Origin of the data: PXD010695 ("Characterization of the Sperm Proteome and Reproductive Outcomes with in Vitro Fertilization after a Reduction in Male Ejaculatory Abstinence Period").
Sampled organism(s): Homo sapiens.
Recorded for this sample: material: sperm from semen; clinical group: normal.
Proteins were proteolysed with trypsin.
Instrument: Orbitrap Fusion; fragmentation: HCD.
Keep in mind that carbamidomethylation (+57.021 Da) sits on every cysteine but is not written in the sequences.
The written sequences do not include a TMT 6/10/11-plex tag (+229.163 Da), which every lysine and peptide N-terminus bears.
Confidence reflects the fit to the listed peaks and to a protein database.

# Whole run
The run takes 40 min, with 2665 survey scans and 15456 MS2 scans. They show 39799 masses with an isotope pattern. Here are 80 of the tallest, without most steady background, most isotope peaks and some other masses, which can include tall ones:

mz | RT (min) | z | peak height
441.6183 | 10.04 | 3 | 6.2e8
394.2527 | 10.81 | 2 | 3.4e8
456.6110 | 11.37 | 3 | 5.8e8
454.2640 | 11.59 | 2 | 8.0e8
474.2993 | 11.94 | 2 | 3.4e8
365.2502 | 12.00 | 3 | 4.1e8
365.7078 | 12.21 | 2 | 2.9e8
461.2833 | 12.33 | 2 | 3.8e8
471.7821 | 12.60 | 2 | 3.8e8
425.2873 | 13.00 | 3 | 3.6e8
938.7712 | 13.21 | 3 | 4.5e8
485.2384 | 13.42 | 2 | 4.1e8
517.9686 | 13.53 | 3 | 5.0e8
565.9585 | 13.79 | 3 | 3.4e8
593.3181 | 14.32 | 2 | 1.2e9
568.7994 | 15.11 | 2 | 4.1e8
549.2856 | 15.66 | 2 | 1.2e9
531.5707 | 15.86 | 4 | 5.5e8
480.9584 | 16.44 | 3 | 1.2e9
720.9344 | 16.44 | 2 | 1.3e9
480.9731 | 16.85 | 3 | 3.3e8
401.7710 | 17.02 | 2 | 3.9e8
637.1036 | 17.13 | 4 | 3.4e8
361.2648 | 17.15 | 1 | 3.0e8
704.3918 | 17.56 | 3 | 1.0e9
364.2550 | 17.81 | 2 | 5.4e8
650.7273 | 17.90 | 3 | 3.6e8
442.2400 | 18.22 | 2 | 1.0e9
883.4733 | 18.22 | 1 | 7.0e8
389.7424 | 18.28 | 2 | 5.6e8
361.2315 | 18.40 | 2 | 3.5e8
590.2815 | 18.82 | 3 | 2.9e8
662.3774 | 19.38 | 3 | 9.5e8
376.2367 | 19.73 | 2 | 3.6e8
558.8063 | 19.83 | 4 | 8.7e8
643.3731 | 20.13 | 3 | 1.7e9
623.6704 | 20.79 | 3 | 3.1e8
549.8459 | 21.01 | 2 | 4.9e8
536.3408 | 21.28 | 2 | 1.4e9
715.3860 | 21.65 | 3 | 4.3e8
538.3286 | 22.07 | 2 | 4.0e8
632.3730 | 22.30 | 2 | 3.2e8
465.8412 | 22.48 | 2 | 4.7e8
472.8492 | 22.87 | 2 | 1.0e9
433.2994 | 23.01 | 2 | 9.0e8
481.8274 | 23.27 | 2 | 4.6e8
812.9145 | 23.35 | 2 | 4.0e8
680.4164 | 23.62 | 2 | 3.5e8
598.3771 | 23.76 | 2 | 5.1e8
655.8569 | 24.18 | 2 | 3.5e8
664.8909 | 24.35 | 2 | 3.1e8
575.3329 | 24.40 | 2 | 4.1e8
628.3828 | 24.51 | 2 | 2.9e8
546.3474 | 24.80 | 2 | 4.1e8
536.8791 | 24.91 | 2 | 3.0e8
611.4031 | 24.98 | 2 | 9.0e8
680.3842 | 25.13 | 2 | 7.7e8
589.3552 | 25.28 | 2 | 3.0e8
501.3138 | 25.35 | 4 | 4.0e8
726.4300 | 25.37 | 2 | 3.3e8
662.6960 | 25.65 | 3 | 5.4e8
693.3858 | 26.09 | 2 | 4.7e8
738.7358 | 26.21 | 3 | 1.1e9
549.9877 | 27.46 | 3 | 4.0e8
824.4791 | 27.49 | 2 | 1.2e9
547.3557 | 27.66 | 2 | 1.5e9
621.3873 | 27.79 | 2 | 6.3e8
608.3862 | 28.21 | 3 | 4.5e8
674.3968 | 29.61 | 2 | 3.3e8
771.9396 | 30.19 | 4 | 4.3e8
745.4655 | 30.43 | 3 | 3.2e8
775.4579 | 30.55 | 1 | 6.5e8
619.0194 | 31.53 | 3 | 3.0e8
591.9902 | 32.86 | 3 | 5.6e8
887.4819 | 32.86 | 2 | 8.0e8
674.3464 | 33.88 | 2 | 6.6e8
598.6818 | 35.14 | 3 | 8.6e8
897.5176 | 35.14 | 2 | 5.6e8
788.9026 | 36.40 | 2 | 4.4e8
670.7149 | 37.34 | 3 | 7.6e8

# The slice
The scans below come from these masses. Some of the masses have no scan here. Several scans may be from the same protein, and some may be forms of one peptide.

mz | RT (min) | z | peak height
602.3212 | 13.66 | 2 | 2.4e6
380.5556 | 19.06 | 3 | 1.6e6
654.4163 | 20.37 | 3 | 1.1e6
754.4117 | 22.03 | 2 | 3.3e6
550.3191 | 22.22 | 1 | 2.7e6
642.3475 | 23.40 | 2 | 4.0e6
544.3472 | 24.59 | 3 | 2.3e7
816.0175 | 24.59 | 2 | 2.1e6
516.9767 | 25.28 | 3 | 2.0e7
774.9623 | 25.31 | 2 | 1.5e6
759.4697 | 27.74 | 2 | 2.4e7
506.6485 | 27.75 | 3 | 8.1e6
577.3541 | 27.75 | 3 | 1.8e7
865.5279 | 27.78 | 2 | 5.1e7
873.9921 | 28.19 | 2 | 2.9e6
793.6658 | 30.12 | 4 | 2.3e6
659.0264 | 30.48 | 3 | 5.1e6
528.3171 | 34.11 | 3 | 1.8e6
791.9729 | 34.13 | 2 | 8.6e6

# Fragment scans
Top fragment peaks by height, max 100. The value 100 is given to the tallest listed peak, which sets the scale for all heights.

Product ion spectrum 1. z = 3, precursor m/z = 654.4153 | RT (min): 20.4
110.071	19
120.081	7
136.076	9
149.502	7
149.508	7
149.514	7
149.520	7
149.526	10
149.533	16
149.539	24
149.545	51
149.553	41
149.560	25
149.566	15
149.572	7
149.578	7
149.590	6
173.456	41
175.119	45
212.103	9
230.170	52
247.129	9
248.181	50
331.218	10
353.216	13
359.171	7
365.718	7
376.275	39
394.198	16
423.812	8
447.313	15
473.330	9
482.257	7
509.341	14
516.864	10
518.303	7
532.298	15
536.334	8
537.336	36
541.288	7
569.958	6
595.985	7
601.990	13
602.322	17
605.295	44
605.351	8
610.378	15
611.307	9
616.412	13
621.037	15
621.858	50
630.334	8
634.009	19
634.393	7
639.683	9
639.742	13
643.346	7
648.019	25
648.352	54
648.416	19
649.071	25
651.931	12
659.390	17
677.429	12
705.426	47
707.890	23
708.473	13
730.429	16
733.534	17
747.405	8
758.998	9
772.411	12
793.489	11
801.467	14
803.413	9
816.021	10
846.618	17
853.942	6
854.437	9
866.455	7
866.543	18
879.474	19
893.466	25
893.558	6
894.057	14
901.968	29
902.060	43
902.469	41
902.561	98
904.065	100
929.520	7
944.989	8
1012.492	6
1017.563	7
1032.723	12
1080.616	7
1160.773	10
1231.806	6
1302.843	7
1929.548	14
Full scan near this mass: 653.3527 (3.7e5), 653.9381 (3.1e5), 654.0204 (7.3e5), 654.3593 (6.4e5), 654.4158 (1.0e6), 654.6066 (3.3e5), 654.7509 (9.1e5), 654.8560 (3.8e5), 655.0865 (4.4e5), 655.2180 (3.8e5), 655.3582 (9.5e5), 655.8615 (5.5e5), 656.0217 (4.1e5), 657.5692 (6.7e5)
What each peak is:
y1 +K: 376.275
y2 +K: 733.534
y3 +I: 846.618
y3(2+): 423.812
y5 +SV: 1032.723
y5(2+): 516.864
y6 +Q: 1160.773
y7 +A: 1231.806
y7(2+): 616.412
y8 +A: 1302.843
y8(2+): 651.931
y9(2+) +L: 708.473
y10(2+) +T: 758.998
y11(2+) +N: 816.021
b1 +T: 331.218
b4 +NTL: 659.390
b5 +A: 730.429
b6 +A: 801.467
b7 +Q: 929.520
b11(2+): 793.489
precursor-18(3+): 648.416
cleaved tag: 230.170
Sequences that fit:
* TNTLAAQSVIKK, 99%

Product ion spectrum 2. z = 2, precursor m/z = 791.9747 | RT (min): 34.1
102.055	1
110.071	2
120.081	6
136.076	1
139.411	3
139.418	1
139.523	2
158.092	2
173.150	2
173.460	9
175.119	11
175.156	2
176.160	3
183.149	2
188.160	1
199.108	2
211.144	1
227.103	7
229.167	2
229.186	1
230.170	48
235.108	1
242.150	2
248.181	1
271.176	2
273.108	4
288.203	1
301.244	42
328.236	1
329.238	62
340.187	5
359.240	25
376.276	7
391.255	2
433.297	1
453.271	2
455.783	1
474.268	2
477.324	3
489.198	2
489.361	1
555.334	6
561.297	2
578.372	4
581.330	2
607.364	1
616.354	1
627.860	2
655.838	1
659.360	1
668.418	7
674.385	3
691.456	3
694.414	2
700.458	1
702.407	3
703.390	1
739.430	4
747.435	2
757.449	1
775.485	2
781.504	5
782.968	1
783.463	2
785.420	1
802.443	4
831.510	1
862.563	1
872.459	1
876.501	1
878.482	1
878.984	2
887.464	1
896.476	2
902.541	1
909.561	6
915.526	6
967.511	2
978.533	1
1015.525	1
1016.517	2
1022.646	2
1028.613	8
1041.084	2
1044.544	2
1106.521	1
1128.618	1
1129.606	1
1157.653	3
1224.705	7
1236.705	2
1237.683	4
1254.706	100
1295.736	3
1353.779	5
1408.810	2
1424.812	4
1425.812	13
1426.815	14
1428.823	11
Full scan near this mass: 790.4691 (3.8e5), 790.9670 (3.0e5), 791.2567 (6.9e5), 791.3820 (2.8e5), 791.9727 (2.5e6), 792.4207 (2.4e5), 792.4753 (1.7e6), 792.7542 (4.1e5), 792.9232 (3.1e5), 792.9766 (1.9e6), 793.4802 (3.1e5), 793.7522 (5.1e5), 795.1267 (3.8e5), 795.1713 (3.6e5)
What each peak is:
y1 +R: 175.119
y2 +L: 288.203
y3 +A: 359.240
y4 +D: 474.268
y5 +S: 561.297
y6 +L: 674.385
y7 +Q: 802.443
y8 +L: 915.526
y9 +I: 1028.613
y10 +E: 1157.653
y11 +P: 1254.706
y11(2+): 627.860
b1 +V: 329.238
b3 +PE: 555.334
b4 +I: 668.418
b5 +L: 781.504
b6 +Q: 909.561
b7 +L: 1022.646
b9 +SD: 1224.705
b10 +A: 1295.736
y1-17: 158.092
y2-17: 271.176
y7-17: 785.420
y11-18: 1236.705
y11-17: 1237.683
a1: 301.244
precursor-18(2+): 782.968
precursor-17(2+): 783.463
int PE-28: 199.108
int PE: 227.103
int LQ: 242.150
int PEI: 340.187
int PEIL: 453.271
int PEILQ: 581.330
int PEILQL: 694.414
E immonium: 102.055
cleaved tag: 230.170
Sequences that fit:
* VPEILQLSDALR, 99%

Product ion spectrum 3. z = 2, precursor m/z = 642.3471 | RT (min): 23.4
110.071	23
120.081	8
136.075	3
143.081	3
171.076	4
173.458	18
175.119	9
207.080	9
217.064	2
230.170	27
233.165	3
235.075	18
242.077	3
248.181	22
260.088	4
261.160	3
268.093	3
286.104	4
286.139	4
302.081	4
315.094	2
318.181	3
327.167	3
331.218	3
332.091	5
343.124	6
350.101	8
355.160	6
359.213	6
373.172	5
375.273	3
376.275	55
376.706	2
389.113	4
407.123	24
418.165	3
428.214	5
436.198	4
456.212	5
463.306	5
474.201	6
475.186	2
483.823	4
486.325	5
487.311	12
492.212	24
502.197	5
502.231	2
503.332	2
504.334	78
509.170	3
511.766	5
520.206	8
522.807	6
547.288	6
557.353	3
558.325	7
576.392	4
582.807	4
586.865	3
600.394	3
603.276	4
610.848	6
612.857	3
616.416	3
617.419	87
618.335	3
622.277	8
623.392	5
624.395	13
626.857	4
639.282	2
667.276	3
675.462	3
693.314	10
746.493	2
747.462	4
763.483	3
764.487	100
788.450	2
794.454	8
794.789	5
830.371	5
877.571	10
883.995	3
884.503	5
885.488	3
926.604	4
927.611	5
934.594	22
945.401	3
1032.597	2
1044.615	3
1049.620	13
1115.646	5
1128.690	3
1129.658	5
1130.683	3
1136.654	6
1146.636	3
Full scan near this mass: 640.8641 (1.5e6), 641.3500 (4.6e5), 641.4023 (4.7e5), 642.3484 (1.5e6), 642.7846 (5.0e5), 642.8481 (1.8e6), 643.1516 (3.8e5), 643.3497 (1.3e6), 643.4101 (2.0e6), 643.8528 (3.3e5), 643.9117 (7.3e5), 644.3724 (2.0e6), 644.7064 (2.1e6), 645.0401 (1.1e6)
What each peak is: none made
Sequences that fit: not identified

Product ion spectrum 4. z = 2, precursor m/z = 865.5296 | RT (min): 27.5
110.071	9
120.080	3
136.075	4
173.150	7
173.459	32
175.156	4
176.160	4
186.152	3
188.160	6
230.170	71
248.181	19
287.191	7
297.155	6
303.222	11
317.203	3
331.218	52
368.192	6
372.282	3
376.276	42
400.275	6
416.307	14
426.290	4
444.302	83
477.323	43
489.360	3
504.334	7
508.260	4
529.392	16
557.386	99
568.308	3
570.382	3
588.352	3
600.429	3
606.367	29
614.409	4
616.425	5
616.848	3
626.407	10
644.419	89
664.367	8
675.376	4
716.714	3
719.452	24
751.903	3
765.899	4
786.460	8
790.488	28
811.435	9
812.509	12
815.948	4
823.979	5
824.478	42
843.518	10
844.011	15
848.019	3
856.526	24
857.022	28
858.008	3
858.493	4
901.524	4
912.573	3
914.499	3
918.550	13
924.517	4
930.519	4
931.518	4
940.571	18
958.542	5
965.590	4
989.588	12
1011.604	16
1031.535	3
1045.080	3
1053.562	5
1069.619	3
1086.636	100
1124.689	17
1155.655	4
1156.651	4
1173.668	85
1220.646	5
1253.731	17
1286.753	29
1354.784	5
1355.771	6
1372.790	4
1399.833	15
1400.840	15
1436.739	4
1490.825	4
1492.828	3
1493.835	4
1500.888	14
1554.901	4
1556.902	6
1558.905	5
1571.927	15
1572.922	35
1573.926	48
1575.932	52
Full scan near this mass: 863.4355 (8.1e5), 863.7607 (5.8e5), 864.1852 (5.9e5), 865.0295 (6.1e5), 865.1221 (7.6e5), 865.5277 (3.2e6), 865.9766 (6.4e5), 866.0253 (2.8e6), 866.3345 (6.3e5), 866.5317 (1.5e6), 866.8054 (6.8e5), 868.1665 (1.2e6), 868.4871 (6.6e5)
What each peak is:
y1 +K: 376.276
y2 +T: 477.323
y3 +E: 606.367
y4 +L: 719.452
y5 +A: 790.488
y6 +Q: 918.550
y7 +A: 989.588
y8 +P: 1086.636
y9 +S: 1173.668
y10 +I: 1286.753
y11 +L: 1399.833
b1 +T: 331.218
b2 +L: 444.302
b3 +I: 557.386
b4 +S: 644.419
b6 +PA: 812.509
b7 +Q: 940.571
b8 +A: 1011.604
b9 +L: 1124.689
b10 +E: 1253.731
b11 +T: 1354.784
y3-18: 588.352
y6-17: 901.524
y8-17: 1069.619
y9-18: 1155.655
y9-17: 1156.651
b2-18: 426.290
b4-18: 626.407
a1: 303.222
a2: 416.307
a3: 529.392
a4: 616.425
a7: 912.573
precursor-18(2+): 856.526
precursor-17(2+): 857.022
int PAQ: 297.155
int PAQA: 368.192
cleaved tag: 230.170
y11 iso1: 1400.840
Sequences that fit:
* TLISPAQALETK, 99%

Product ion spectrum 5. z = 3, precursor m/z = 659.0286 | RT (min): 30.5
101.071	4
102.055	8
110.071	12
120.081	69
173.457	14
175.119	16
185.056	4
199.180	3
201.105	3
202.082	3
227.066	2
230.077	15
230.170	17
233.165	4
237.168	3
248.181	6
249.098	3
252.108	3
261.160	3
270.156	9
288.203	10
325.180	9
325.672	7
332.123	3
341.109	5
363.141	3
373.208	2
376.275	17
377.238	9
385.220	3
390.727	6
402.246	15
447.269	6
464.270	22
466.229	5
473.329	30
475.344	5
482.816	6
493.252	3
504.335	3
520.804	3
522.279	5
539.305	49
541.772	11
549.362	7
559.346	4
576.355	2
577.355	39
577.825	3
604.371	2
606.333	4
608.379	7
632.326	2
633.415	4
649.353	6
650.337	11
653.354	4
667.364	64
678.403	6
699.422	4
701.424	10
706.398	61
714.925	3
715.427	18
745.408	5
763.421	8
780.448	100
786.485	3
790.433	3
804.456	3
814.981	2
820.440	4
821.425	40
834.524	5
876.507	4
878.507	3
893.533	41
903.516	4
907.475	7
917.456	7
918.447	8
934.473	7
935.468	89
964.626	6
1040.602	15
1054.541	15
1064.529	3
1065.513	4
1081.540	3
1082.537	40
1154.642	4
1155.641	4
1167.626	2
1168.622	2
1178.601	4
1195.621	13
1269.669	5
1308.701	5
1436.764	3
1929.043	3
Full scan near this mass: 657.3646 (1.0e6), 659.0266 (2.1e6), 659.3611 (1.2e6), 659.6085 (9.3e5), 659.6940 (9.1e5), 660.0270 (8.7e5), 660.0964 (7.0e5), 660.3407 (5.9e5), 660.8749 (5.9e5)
What each peak is:
y1 +R: 175.119
y2 +I: 288.203
y3 +N: 402.246
y4 +H: 539.305
y4(2+): 270.156
y5 +Q: 667.364
y6 +L: 780.448
y6(2+): 390.727
y7 +L: 893.533
y7(2+): 447.269
y8 +F: 1040.602
y8(2+): 520.804
y9 +N: 1154.642
y9(2+): 577.825
y10 +N[+0.9840]: 1269.669
b1 +F: 377.238
b2 +S: 464.270
b3 +L: 577.355
b4 +E: 706.398
b5 +N[+0.9840]: 821.425
b6 +N: 935.468
b7 +F: 1082.537
b8 +L: 1195.621
b9 +L: 1308.701
b10 +Q: 1436.764
y3-17: 385.220
y4-17: 522.279
y5-17: 650.337
y5-17(2+): 325.672
y6-17: 763.421
y7-17: 876.507
b3-18: 559.346
b6-18: 917.456
b6-17: 918.447
b7-18: 1064.529
b7-17: 1065.513
b8-17: 1178.601
a3: 549.362
a4: 678.403
a6: 907.475
a7: 1054.541
a8: 1167.626
precursor-17(3+): 653.354
int N[+0.9840]N-28: 202.082
int N[+0.9840]N: 230.077
int FL-28: 233.165
int HN: 252.108
int FL: 261.160
int LQHN: 493.252
Q immonium: 101.071
E immonium: 102.055
H immonium: 110.071
F immonium: 120.081
cleaved tag: 230.170
y9 iso1: 1155.641
a8 iso1: 1168.622
Sequences that fit:
* FSLEN[+0.9840]NFLLQHNIR, 98%

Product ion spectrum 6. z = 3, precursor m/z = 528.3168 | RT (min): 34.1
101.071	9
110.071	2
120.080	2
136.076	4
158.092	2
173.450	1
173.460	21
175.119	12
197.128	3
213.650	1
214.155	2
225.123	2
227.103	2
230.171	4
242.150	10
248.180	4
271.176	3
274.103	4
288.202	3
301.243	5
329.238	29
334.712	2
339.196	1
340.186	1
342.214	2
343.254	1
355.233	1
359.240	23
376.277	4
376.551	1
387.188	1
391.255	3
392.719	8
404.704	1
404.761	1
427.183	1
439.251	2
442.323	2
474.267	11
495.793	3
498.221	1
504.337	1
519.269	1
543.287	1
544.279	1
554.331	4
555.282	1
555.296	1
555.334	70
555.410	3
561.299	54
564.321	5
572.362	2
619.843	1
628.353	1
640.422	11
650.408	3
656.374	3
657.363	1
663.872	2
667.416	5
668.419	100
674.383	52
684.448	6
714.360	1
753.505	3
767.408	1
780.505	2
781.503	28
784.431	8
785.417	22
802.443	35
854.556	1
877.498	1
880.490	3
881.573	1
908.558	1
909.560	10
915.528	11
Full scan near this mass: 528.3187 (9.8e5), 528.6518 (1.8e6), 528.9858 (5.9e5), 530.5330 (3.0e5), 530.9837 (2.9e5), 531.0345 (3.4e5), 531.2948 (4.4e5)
The same neutral mass as scan 2, in a different charge state and at about the same time. Recurring here: that scan's y1, y2, y3, y4, y5, y6, y7 and y8.
What each peak is:
y1 +R: 175.119
y2 +L: 288.202
y3 +A: 359.240
y4 +D: 474.267
y5 +S: 561.299
y6 +L: 674.383
y7 +Q: 802.443
y8 +L: 915.528
b1 +V: 329.238
b3 +PE: 555.334
b4 +I: 668.419
b5 +L: 781.503
b6 +Q: 909.560
y1-17: 158.092
y2-17: 271.176
y3-17: 342.214
y5-18: 543.287
y6-18: 656.374
y6-17: 657.363
y7-18: 784.431
y7-17: 785.417
y7-18(2+): 392.719
b4-18: 650.408
a1: 301.243
a4: 640.422
a5: 753.505
int LQ-28: 214.155
int PE: 227.103
int LQ: 242.150
int SDA: 274.103
int PEI: 340.186
int ILQ: 355.233
int LSDA: 387.188
Q immonium: 101.071
cleaved tag: 230.171
Sequences that fit:
* VPEILQLSDALR, 99%

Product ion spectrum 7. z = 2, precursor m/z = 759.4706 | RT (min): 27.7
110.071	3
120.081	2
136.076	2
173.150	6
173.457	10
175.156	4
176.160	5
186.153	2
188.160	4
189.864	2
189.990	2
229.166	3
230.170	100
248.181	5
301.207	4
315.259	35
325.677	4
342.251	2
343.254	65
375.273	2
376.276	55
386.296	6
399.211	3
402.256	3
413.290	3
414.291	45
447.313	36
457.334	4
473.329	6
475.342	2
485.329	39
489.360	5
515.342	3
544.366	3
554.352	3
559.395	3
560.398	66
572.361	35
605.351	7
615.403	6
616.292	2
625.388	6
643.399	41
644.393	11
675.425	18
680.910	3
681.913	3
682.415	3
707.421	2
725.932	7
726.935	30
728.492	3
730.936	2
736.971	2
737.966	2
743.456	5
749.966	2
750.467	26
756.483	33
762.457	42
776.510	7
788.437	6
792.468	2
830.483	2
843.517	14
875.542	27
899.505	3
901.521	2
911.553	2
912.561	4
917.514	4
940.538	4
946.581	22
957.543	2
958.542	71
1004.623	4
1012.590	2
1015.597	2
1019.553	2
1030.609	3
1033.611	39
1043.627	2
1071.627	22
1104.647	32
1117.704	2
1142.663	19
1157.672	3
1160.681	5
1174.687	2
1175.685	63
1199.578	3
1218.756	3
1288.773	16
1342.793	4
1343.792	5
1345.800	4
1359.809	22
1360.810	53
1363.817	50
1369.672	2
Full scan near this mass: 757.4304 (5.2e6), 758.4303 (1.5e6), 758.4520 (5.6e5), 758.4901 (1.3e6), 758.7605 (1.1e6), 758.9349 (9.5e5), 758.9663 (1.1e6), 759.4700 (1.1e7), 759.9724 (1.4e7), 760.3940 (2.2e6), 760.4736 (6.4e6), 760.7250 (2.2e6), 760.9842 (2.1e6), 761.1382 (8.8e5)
What each peak is:
y1 +K: 376.276
y2 +A: 447.313
y3 +I: 560.398
y4 +D: 675.425
y5 +S: 762.457
y6 +L: 875.542
y7 +A: 946.581
y8 +S: 1033.611
y9 +A: 1104.647
y10 +A: 1175.685
b1 +I: 343.254
b2 +A: 414.291
b3 +A: 485.329
b4 +S: 572.361
b5 +A: 643.399
b6 +L: 756.483
b7 +S: 843.517
b8 +D: 958.542
b9 +I: 1071.627
b10 +A: 1142.663
y8-18: 1015.597
y10-18: 1157.672
b4-18: 554.352
b5-18: 625.388
b8-18: 940.538
a1: 315.259
a2: 386.296
a3: 457.334
a4: 544.366
a5: 615.403
a6: 728.492
a9: 1043.627
precursor-18(2+): 750.467
cleaved tag: 230.170
Sequences that fit:
* IAASALSDIAK, 99%

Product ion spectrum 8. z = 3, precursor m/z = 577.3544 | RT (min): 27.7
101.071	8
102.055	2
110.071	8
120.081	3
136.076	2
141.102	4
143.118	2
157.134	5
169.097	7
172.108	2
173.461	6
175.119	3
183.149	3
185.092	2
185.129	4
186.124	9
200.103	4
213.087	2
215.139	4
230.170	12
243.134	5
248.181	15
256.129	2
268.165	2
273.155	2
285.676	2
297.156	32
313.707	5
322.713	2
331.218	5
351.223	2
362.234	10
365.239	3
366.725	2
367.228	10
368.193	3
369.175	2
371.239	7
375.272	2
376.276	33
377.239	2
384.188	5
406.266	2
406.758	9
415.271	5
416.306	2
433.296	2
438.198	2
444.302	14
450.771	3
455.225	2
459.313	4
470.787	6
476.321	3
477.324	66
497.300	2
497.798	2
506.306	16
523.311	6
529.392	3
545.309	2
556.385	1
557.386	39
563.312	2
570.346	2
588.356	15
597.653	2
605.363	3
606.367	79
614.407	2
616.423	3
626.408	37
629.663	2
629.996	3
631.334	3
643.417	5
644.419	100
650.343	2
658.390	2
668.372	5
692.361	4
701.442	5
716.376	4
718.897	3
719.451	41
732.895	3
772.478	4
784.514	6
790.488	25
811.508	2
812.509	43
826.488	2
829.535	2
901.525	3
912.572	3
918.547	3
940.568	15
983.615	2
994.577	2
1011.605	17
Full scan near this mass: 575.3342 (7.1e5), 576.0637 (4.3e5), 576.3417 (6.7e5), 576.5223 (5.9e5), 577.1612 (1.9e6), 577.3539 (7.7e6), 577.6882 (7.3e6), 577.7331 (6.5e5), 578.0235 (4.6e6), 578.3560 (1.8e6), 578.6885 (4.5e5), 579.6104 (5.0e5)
Same neutral mass as scan 4, at another charge and at about the same time. Shared peaks include scan 4's b7, b8, y1, y2, y3, y4, y5 and y6.
What each peak is:
y1 +K: 376.276
y2 +T: 477.324
y3 +E: 606.367
y4 +L: 719.451
y5 +A: 790.488
y6 +Q: 918.547
b1 +T: 331.218
b2 +L: 444.302
b3 +I: 557.386
b4 +S: 644.419
b6 +PA: 812.509
b7 +Q: 940.568
b8 +A: 1011.605
y2-18: 459.313
y3-18: 588.356
y4-18: 701.442
y4-18(2+): 351.223
y5-18: 772.478
y6-17: 901.525
y6-18(2+): 450.771
b4-18: 626.408
b8-17: 994.577
a2: 416.306
a3: 529.392
a4: 616.423
a6: 784.514
a7: 912.572
a8: 983.615
int PA-28: 141.102
int AL-28: 157.134
int PA: 169.097
int AQ-28: 172.108
int SP: 185.092
int AL: 185.129
int AQ: 200.103
int LE-28: 215.139
int LE: 243.134
int SPA: 256.129
int PAQ: 297.156
int PAQA: 368.193
int SPAQ: 384.188
Q immonium: 101.071
E immonium: 102.055
cleaved tag: 230.170
Sequences that fit:
* TLISPAQALETK, 99%

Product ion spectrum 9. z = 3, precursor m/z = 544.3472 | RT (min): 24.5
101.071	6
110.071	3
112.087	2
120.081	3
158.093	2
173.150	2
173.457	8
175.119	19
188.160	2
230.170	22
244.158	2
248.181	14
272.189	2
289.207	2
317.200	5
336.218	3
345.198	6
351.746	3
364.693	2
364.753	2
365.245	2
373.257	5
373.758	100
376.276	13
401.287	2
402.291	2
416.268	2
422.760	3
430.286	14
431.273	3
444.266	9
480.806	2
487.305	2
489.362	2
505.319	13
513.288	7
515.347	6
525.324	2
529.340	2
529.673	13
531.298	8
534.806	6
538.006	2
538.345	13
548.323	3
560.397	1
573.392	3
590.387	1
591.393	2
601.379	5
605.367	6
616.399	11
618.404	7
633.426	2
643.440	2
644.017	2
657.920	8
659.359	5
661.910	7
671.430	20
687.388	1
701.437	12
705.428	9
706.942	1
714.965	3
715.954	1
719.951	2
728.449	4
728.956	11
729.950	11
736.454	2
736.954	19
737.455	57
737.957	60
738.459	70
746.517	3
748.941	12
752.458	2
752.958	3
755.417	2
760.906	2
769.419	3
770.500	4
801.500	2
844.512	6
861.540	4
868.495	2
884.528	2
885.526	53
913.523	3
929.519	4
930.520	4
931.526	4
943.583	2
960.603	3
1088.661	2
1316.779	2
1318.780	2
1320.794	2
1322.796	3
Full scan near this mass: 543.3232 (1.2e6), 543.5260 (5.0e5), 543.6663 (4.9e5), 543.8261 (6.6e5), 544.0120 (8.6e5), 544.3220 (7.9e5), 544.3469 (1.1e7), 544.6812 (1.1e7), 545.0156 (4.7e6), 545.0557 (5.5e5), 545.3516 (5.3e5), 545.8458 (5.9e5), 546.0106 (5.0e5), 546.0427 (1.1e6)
What each peak is:
y1 +R: 175.119
y3 +TK: 633.426
y4(2+) +L: 373.758
y5 +D: 861.540
y5(2+): 431.273
y6 +V: 960.603
y6(2+): 480.806
y7 +Q: 1088.661
y8(2+) +L: 601.379
y9(2+) +L: 657.920
b1 +S: 317.200
b2 +L: 430.286
b4 +LQ: 671.430
b5 +V: 770.500
b6 +D: 885.526
b9(2+) +LTK: 728.956
y1-17: 158.093
y2-17: 515.347
y3-17: 616.399
y4-18(2+): 364.753
y4-17(2+): 365.245
y5-17: 844.512
y5-17(2+): 422.760
y6-17: 943.583
b6-17: 868.495
b9-18(2+): 719.951
a1: 289.207
a2: 402.291
precursor-18(3+): 538.345
Q immonium: 101.071
R-17 immonium: 112.087
cleaved tag: 230.170
Sequences that fit:
* SLLQVDLTKR, 99%

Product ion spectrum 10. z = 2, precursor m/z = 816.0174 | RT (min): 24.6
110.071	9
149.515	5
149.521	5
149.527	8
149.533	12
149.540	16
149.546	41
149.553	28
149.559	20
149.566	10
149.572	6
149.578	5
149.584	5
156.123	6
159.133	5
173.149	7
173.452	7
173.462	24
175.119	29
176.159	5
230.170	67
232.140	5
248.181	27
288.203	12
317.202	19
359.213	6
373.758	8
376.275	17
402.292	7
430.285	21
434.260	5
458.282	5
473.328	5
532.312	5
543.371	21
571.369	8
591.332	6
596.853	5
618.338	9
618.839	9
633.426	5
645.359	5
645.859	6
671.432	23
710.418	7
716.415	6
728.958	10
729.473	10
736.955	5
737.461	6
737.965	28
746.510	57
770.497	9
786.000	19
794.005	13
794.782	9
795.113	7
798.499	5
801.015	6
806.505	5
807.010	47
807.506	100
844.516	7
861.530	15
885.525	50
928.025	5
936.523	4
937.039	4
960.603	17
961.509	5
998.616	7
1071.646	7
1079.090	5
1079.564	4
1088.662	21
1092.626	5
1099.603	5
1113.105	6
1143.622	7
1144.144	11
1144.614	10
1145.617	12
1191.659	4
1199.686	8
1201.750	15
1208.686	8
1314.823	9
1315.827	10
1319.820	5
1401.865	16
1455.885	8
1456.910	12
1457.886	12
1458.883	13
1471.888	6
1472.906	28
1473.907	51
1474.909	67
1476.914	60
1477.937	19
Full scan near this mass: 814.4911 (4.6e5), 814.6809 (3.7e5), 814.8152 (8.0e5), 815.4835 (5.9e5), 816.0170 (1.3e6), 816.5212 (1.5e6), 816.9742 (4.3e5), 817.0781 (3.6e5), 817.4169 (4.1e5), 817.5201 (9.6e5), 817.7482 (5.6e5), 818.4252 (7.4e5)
Same neutral mass as scan 9, at another charge and at about the same time. Shared peaks include scan 9's b5, b6, b9(2+), y1, y3, y5, y6 and y7.
What each peak is:
y1 +R: 175.119
y3 +TK: 633.426
y4 +L: 746.510
y5 +D: 861.530
y6 +V: 960.603
y7 +Q: 1088.662
y8 +L: 1201.750
y9 +L: 1314.823
b1 +S: 317.202
b2 +L: 430.285
b3 +L: 543.371
b4 +Q: 671.432
b5 +V: 770.497
b6 +D: 885.525
b7 +L: 998.616
b9 +TK: 1456.910
b9(2+): 728.958
y4-17: 729.473
y5-17: 844.516
y7-17: 1071.646
a2: 402.292
precursor-18(2+): 807.010
precursor-17(2+): 807.506
cleaved tag: 230.170
y9 iso1: 1315.827
Sequences that fit:
* SLLQVDLTKR, 99%

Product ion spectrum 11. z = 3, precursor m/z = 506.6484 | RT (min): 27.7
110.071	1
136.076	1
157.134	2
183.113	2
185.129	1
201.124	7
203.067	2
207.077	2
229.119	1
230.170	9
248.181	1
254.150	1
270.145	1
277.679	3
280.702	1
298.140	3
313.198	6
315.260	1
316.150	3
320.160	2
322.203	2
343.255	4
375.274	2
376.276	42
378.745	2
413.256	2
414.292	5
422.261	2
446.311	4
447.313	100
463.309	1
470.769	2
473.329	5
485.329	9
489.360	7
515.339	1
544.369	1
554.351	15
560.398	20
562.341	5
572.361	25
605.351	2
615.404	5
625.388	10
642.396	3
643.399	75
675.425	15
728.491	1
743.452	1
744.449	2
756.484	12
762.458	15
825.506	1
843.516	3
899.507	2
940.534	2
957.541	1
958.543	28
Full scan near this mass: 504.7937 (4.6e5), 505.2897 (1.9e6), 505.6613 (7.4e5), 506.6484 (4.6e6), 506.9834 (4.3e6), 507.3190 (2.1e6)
The same neutral mass as scan 7, in a different charge state and at about the same time. Shared peaks include scan 7's b6, b7, b8, y1, y2, y3, y4 and y5.
What each peak is:
y1 +K: 376.276
y2 +A: 447.313
y3 +I: 560.398
y3(2+): 280.702
y4 +D: 675.425
y5 +S: 762.458
b1 +I: 343.255
b2 +A: 414.292
b3 +A: 485.329
b4 +S: 572.361
b5 +A: 643.399
b6 +L: 756.484
b7 +S: 843.516
b8 +D: 958.543
y5-18: 744.449
b4-18: 554.351
b5-18: 625.388
b7-18: 825.506
b8-18: 940.534
a1: 315.260
a4: 544.369
a5: 615.404
a6: 728.491
int AL-28: 157.134
int LS-18: 183.113
int AL: 185.129
int LS: 201.124
int SD: 203.067
int DI: 229.119
int LSD-18: 298.140
int LSD: 316.150
cleaved tag: 230.170
Sequences that fit:
* IAASALSDIAK, 99%

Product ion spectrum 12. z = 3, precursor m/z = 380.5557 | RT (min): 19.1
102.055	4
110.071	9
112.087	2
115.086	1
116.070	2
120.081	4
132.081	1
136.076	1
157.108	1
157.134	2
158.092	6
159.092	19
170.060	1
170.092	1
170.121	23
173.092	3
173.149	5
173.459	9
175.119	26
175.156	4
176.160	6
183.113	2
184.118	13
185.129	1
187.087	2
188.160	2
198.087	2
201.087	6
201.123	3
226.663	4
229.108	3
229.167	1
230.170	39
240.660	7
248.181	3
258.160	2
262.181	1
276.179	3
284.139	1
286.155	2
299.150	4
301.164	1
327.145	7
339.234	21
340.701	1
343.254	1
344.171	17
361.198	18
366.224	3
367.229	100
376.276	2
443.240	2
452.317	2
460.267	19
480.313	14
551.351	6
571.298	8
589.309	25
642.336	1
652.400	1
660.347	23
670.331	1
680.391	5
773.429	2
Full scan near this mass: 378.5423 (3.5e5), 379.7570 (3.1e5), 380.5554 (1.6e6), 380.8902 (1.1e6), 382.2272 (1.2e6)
What each peak is:
y1 +R: 175.119
y2 +W: 361.198
y3 +V: 460.267
y4 +E: 589.309
y5 +A: 660.347
y6 +L: 773.429
b1 +H: 367.229
b1(2+): 184.118
b2 +L: 480.313
b2(2+): 240.660
b3 +A: 551.351
b3(2+): 276.179
b4 +E: 680.391
b4(2+): 340.701
y1-18: 157.108
y1-17: 158.092
y2-17: 344.171
y3-17: 443.240
y4-18: 571.298
y4-18(2+): 286.155
y5-18: 642.336
a1: 339.234
a2: 452.317
a4: 652.400
int LA-28: 157.134
int AE-28: 173.092
int LA: 185.129
int AE: 201.087
E immonium: 102.055
H immonium: 110.071
R-17 immonium: 112.087
W immonium: 159.092
cleaved tag: 230.170
Sequences that fit:
* HLAEVWR, 99%

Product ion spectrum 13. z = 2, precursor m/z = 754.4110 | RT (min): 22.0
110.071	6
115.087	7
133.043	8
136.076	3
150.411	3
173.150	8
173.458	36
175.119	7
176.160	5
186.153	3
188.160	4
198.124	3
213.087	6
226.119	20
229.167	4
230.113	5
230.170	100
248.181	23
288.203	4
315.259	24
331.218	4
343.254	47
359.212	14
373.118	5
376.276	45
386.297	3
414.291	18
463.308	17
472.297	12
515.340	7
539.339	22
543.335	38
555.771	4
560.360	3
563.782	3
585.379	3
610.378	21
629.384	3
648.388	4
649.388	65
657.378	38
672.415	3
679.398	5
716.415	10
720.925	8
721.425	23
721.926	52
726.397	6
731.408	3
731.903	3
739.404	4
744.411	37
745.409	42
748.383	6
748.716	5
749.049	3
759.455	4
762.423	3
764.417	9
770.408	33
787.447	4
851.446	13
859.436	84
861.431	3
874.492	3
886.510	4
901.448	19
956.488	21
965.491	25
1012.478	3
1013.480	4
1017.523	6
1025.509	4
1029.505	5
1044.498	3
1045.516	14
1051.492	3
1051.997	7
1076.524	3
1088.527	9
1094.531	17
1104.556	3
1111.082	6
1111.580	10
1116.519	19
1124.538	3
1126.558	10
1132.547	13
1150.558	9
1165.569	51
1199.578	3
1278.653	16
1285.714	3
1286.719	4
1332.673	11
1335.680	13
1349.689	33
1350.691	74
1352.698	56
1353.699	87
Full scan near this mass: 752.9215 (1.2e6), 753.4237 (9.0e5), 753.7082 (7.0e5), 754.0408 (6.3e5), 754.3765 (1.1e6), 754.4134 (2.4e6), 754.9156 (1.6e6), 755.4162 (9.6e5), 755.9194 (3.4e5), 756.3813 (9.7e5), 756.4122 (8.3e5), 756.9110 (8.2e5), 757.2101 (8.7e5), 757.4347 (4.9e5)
What each peak is:
y1 +K: 376.276
y2 +S: 463.308
y3 +W: 649.388
y4 +D: 764.417
y5 +S: 851.446
y6 +N: 965.491
y7 +E: 1094.531
y8 +A: 1165.569
b1 +L: 343.254
b2 +A: 414.291
b3 +E: 543.335
b4 +N: 657.378
b5 +S: 744.411
b6 +D: 859.436
b7 +W: 1045.516
b8 +S: 1132.547
y7-18: 1076.524
b5-18: 726.397
a1: 315.259
a2: 386.297
a3: 515.340
a4: 629.384
a5: 716.415
a7: 1017.523
a8: 1104.556
precursor-18(2+): 745.409
cleaved tag: 230.170
Sequences that fit:
* LAENSDWSK, 99%

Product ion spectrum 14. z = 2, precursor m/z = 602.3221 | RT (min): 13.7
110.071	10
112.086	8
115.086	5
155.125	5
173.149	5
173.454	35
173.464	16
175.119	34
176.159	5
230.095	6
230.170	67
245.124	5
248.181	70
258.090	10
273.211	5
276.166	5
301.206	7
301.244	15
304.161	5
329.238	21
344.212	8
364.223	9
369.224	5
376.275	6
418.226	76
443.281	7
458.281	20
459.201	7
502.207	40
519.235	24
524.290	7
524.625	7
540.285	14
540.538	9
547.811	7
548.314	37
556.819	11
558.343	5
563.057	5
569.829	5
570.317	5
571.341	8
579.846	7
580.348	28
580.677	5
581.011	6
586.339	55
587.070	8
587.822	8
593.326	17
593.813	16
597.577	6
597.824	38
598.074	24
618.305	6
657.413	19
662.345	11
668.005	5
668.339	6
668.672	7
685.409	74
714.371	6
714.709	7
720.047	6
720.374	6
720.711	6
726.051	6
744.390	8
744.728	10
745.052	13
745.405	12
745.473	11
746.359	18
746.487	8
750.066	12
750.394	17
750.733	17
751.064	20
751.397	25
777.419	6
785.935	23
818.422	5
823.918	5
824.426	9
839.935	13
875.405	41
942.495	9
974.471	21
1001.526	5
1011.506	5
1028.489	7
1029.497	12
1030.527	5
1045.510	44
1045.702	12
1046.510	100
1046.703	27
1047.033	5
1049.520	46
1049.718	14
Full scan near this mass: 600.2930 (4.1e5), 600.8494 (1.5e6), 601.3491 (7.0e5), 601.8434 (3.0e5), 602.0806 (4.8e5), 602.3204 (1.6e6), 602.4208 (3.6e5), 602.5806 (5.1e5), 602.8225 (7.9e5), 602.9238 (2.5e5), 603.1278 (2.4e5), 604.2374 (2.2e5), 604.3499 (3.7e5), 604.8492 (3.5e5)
What each peak is:
y1 +R: 175.119
y4 +PCS: 519.235
y5 +V: 618.305
y6 +Q: 746.359
y7 +E: 875.405
b1 +V: 329.238
b2 +E: 458.281
b3 +Q: 586.339
b4 +V: 685.409
b6 +PC: 942.495
y2-17: 245.124
y4-17: 502.207
b7-18: 1011.506
a1: 301.244
a3: 558.343
a4: 657.413
precursor-17(2+): 593.813
R-17 immonium: 112.086
cleaved tag: 230.170
Sequences that fit:
* VEQVPCSR, 99%

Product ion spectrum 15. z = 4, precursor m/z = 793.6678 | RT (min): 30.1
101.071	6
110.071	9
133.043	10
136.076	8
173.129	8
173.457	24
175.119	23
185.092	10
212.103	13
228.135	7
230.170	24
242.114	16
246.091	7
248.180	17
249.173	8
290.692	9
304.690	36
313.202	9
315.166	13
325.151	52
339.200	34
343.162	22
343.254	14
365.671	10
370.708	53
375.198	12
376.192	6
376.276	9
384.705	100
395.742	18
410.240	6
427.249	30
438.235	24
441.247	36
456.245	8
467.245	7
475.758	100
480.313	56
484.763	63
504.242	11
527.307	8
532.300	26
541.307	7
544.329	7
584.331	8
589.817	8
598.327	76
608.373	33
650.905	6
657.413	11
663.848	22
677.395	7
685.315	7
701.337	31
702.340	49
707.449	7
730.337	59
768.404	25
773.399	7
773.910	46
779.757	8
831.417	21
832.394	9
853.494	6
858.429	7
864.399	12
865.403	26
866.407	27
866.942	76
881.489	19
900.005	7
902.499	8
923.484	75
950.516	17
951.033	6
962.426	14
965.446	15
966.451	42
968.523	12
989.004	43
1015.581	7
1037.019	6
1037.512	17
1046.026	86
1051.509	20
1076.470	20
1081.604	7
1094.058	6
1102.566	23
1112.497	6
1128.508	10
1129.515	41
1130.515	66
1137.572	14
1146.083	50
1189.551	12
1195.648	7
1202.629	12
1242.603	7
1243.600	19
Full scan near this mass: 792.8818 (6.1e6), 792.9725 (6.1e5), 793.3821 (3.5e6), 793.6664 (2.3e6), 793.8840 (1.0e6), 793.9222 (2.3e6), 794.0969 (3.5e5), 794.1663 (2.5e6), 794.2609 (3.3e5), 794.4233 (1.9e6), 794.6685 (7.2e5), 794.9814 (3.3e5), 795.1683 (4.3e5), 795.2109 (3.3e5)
What each peak is:
y1 +R: 175.119
y3 +AE: 375.198
y4 +E: 504.242
y6 +PE: 730.337
y6(2+): 365.671
y8 +MT: 962.426
y9 +N: 1076.470
y10 +L: 1189.551
y11(2+) +K: 773.910
y12(2+) +D: 831.417
y13(2+) +A: 866.942
y14(2+) +L: 923.484
y15(2+) +M: 989.004
y16(2+) +N: 1046.026
y17(2+) +I: 1102.566
y18(2+) +S: 1146.083
y19(2+) +I: 1202.629
b1 +I: 343.254
b2 +H: 480.313
b3 +Q: 608.373
b3(2+): 304.690
b4 +C: 768.404
b4(2+): 384.705
b5 +I: 881.489
b5(2+): 441.247
b6 +S: 968.523
b6(2+): 484.763
b7 +I: 1081.604
b7(2+): 541.307
b8 +N: 1195.648
b8(2+): 598.327
b9(2+) +M: 663.848
y13-17(2+): 858.429
y16-18(2+): 1037.019
y16-17(2+): 1037.512
y17-17(2+): 1094.058
y18-17(2+): 1137.572
b4-17(2+): 376.192
b6-18: 950.516
b6-18(2+): 475.758
b7-18(2+): 532.300
b8-17(2+): 589.817
a5: 853.494
int IN: 228.135
int NM: 246.091
int SIN: 315.166
int ADK: 544.329
int LADK: 657.413
Q immonium: 101.071
H immonium: 110.071
C(cam) immonium: 133.043
cleaved tag: 230.170
Sequences that fit:
* IHQCISINMLADKLNMTPEEAER, 99%

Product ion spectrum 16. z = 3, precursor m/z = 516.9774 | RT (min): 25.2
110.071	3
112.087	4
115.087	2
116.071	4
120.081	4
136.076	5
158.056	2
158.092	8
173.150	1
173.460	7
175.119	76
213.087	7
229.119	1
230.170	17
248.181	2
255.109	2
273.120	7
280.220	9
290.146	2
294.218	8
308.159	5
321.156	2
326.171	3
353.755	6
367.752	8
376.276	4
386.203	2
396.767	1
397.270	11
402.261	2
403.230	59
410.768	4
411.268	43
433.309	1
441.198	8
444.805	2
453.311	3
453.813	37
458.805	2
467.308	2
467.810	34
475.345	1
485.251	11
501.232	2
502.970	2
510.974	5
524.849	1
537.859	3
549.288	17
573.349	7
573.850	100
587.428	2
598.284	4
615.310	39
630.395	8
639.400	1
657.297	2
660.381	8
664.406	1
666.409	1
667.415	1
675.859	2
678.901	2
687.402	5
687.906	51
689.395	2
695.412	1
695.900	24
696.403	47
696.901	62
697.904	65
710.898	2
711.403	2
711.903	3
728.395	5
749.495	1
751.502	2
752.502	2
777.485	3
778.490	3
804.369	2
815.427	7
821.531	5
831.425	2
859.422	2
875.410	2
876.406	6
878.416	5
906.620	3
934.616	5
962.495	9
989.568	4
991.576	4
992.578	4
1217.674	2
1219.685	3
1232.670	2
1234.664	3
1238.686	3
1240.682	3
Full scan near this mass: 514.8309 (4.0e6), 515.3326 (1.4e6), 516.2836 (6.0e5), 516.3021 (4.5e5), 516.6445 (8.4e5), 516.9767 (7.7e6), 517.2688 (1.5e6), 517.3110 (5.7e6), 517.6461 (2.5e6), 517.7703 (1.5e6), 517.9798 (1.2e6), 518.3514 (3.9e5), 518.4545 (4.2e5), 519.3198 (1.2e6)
What each peak is:
y1 +R: 175.119
y2 +D: 290.146
y3 +L: 403.230
y5 +PD: 615.310
y5(2+): 308.159
y6 +I: 728.395
y7 +S: 815.427
y8 +F: 962.495
b1 +K: 587.428
b1(2+): 294.218
b2(2+) +F: 367.752
b3 +S: 821.531
b3(2+): 411.268
b4 +I: 934.616
b4(2+): 467.810
b6(2+) +PD: 573.850
b7(2+) +L: 630.395
b8(2+) +D: 687.906
y1-17: 158.092
y2-17: 273.120
y3-17: 386.203
y4-17: 501.232
y5-17: 598.284
b3-18(2+): 402.261
b4-18(2+): 458.805
b8-18(2+): 678.901
a4: 906.620
precursor-18(3+): 510.974
int PD: 213.087
int DL: 229.119
int IPD: 326.171
int PDLD: 441.198
R-17 immonium: 112.087
F immonium: 120.081
cleaved tag: 230.170
Sequences that fit:
* KFSIPDLDR, 99%

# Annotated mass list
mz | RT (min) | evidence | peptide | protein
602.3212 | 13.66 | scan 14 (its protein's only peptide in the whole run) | VEQVPCSR | CHM (or a close relative) (rests on one peptide)
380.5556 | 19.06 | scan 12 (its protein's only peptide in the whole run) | HLAEVWR | PPP1R13B (or a close relative) (rests on one peptide)
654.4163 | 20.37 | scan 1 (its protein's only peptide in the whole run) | TNTLAAQSVIKK | USE1 (rests on one peptide)
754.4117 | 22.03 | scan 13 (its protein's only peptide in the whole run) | LAENSDWSK | ADGRG2 (rests on one peptide)
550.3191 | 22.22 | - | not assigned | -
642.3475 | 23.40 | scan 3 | not assigned | -
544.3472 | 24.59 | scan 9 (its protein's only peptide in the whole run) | SLLQVDLTKR | PRKACG (rests on one peptide)
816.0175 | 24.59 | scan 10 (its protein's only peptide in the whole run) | SLLQVDLTKR | PRKACG (rests on one peptide)
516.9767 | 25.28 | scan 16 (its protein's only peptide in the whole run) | KFSIPDLDR | DPCD (rests on one peptide)
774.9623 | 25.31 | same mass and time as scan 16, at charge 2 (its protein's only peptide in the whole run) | KFSIPDLDR | DPCD (rests on one peptide)
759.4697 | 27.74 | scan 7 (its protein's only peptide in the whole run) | IAASALSDIAK | SPAG6 (rests on one peptide)
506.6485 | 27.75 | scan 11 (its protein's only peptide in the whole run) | IAASALSDIAK | SPAG6 (rests on one peptide)
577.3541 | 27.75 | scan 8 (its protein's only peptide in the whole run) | TLISPAQALETK | TCP11 (rests on one peptide)
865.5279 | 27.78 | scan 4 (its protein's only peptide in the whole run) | TLISPAQALETK | TCP11 (rests on one peptide)
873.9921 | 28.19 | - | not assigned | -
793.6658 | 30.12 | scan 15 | IHQCISINMLADKLNMTPEEAER | EIF3E
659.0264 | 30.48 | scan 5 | FSLEN[+0.9840]NFLLQHNIR | STAT1
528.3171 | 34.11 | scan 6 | VPEILQLSDALR | CARS1
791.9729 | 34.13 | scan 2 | VPEILQLSDALR | CARS1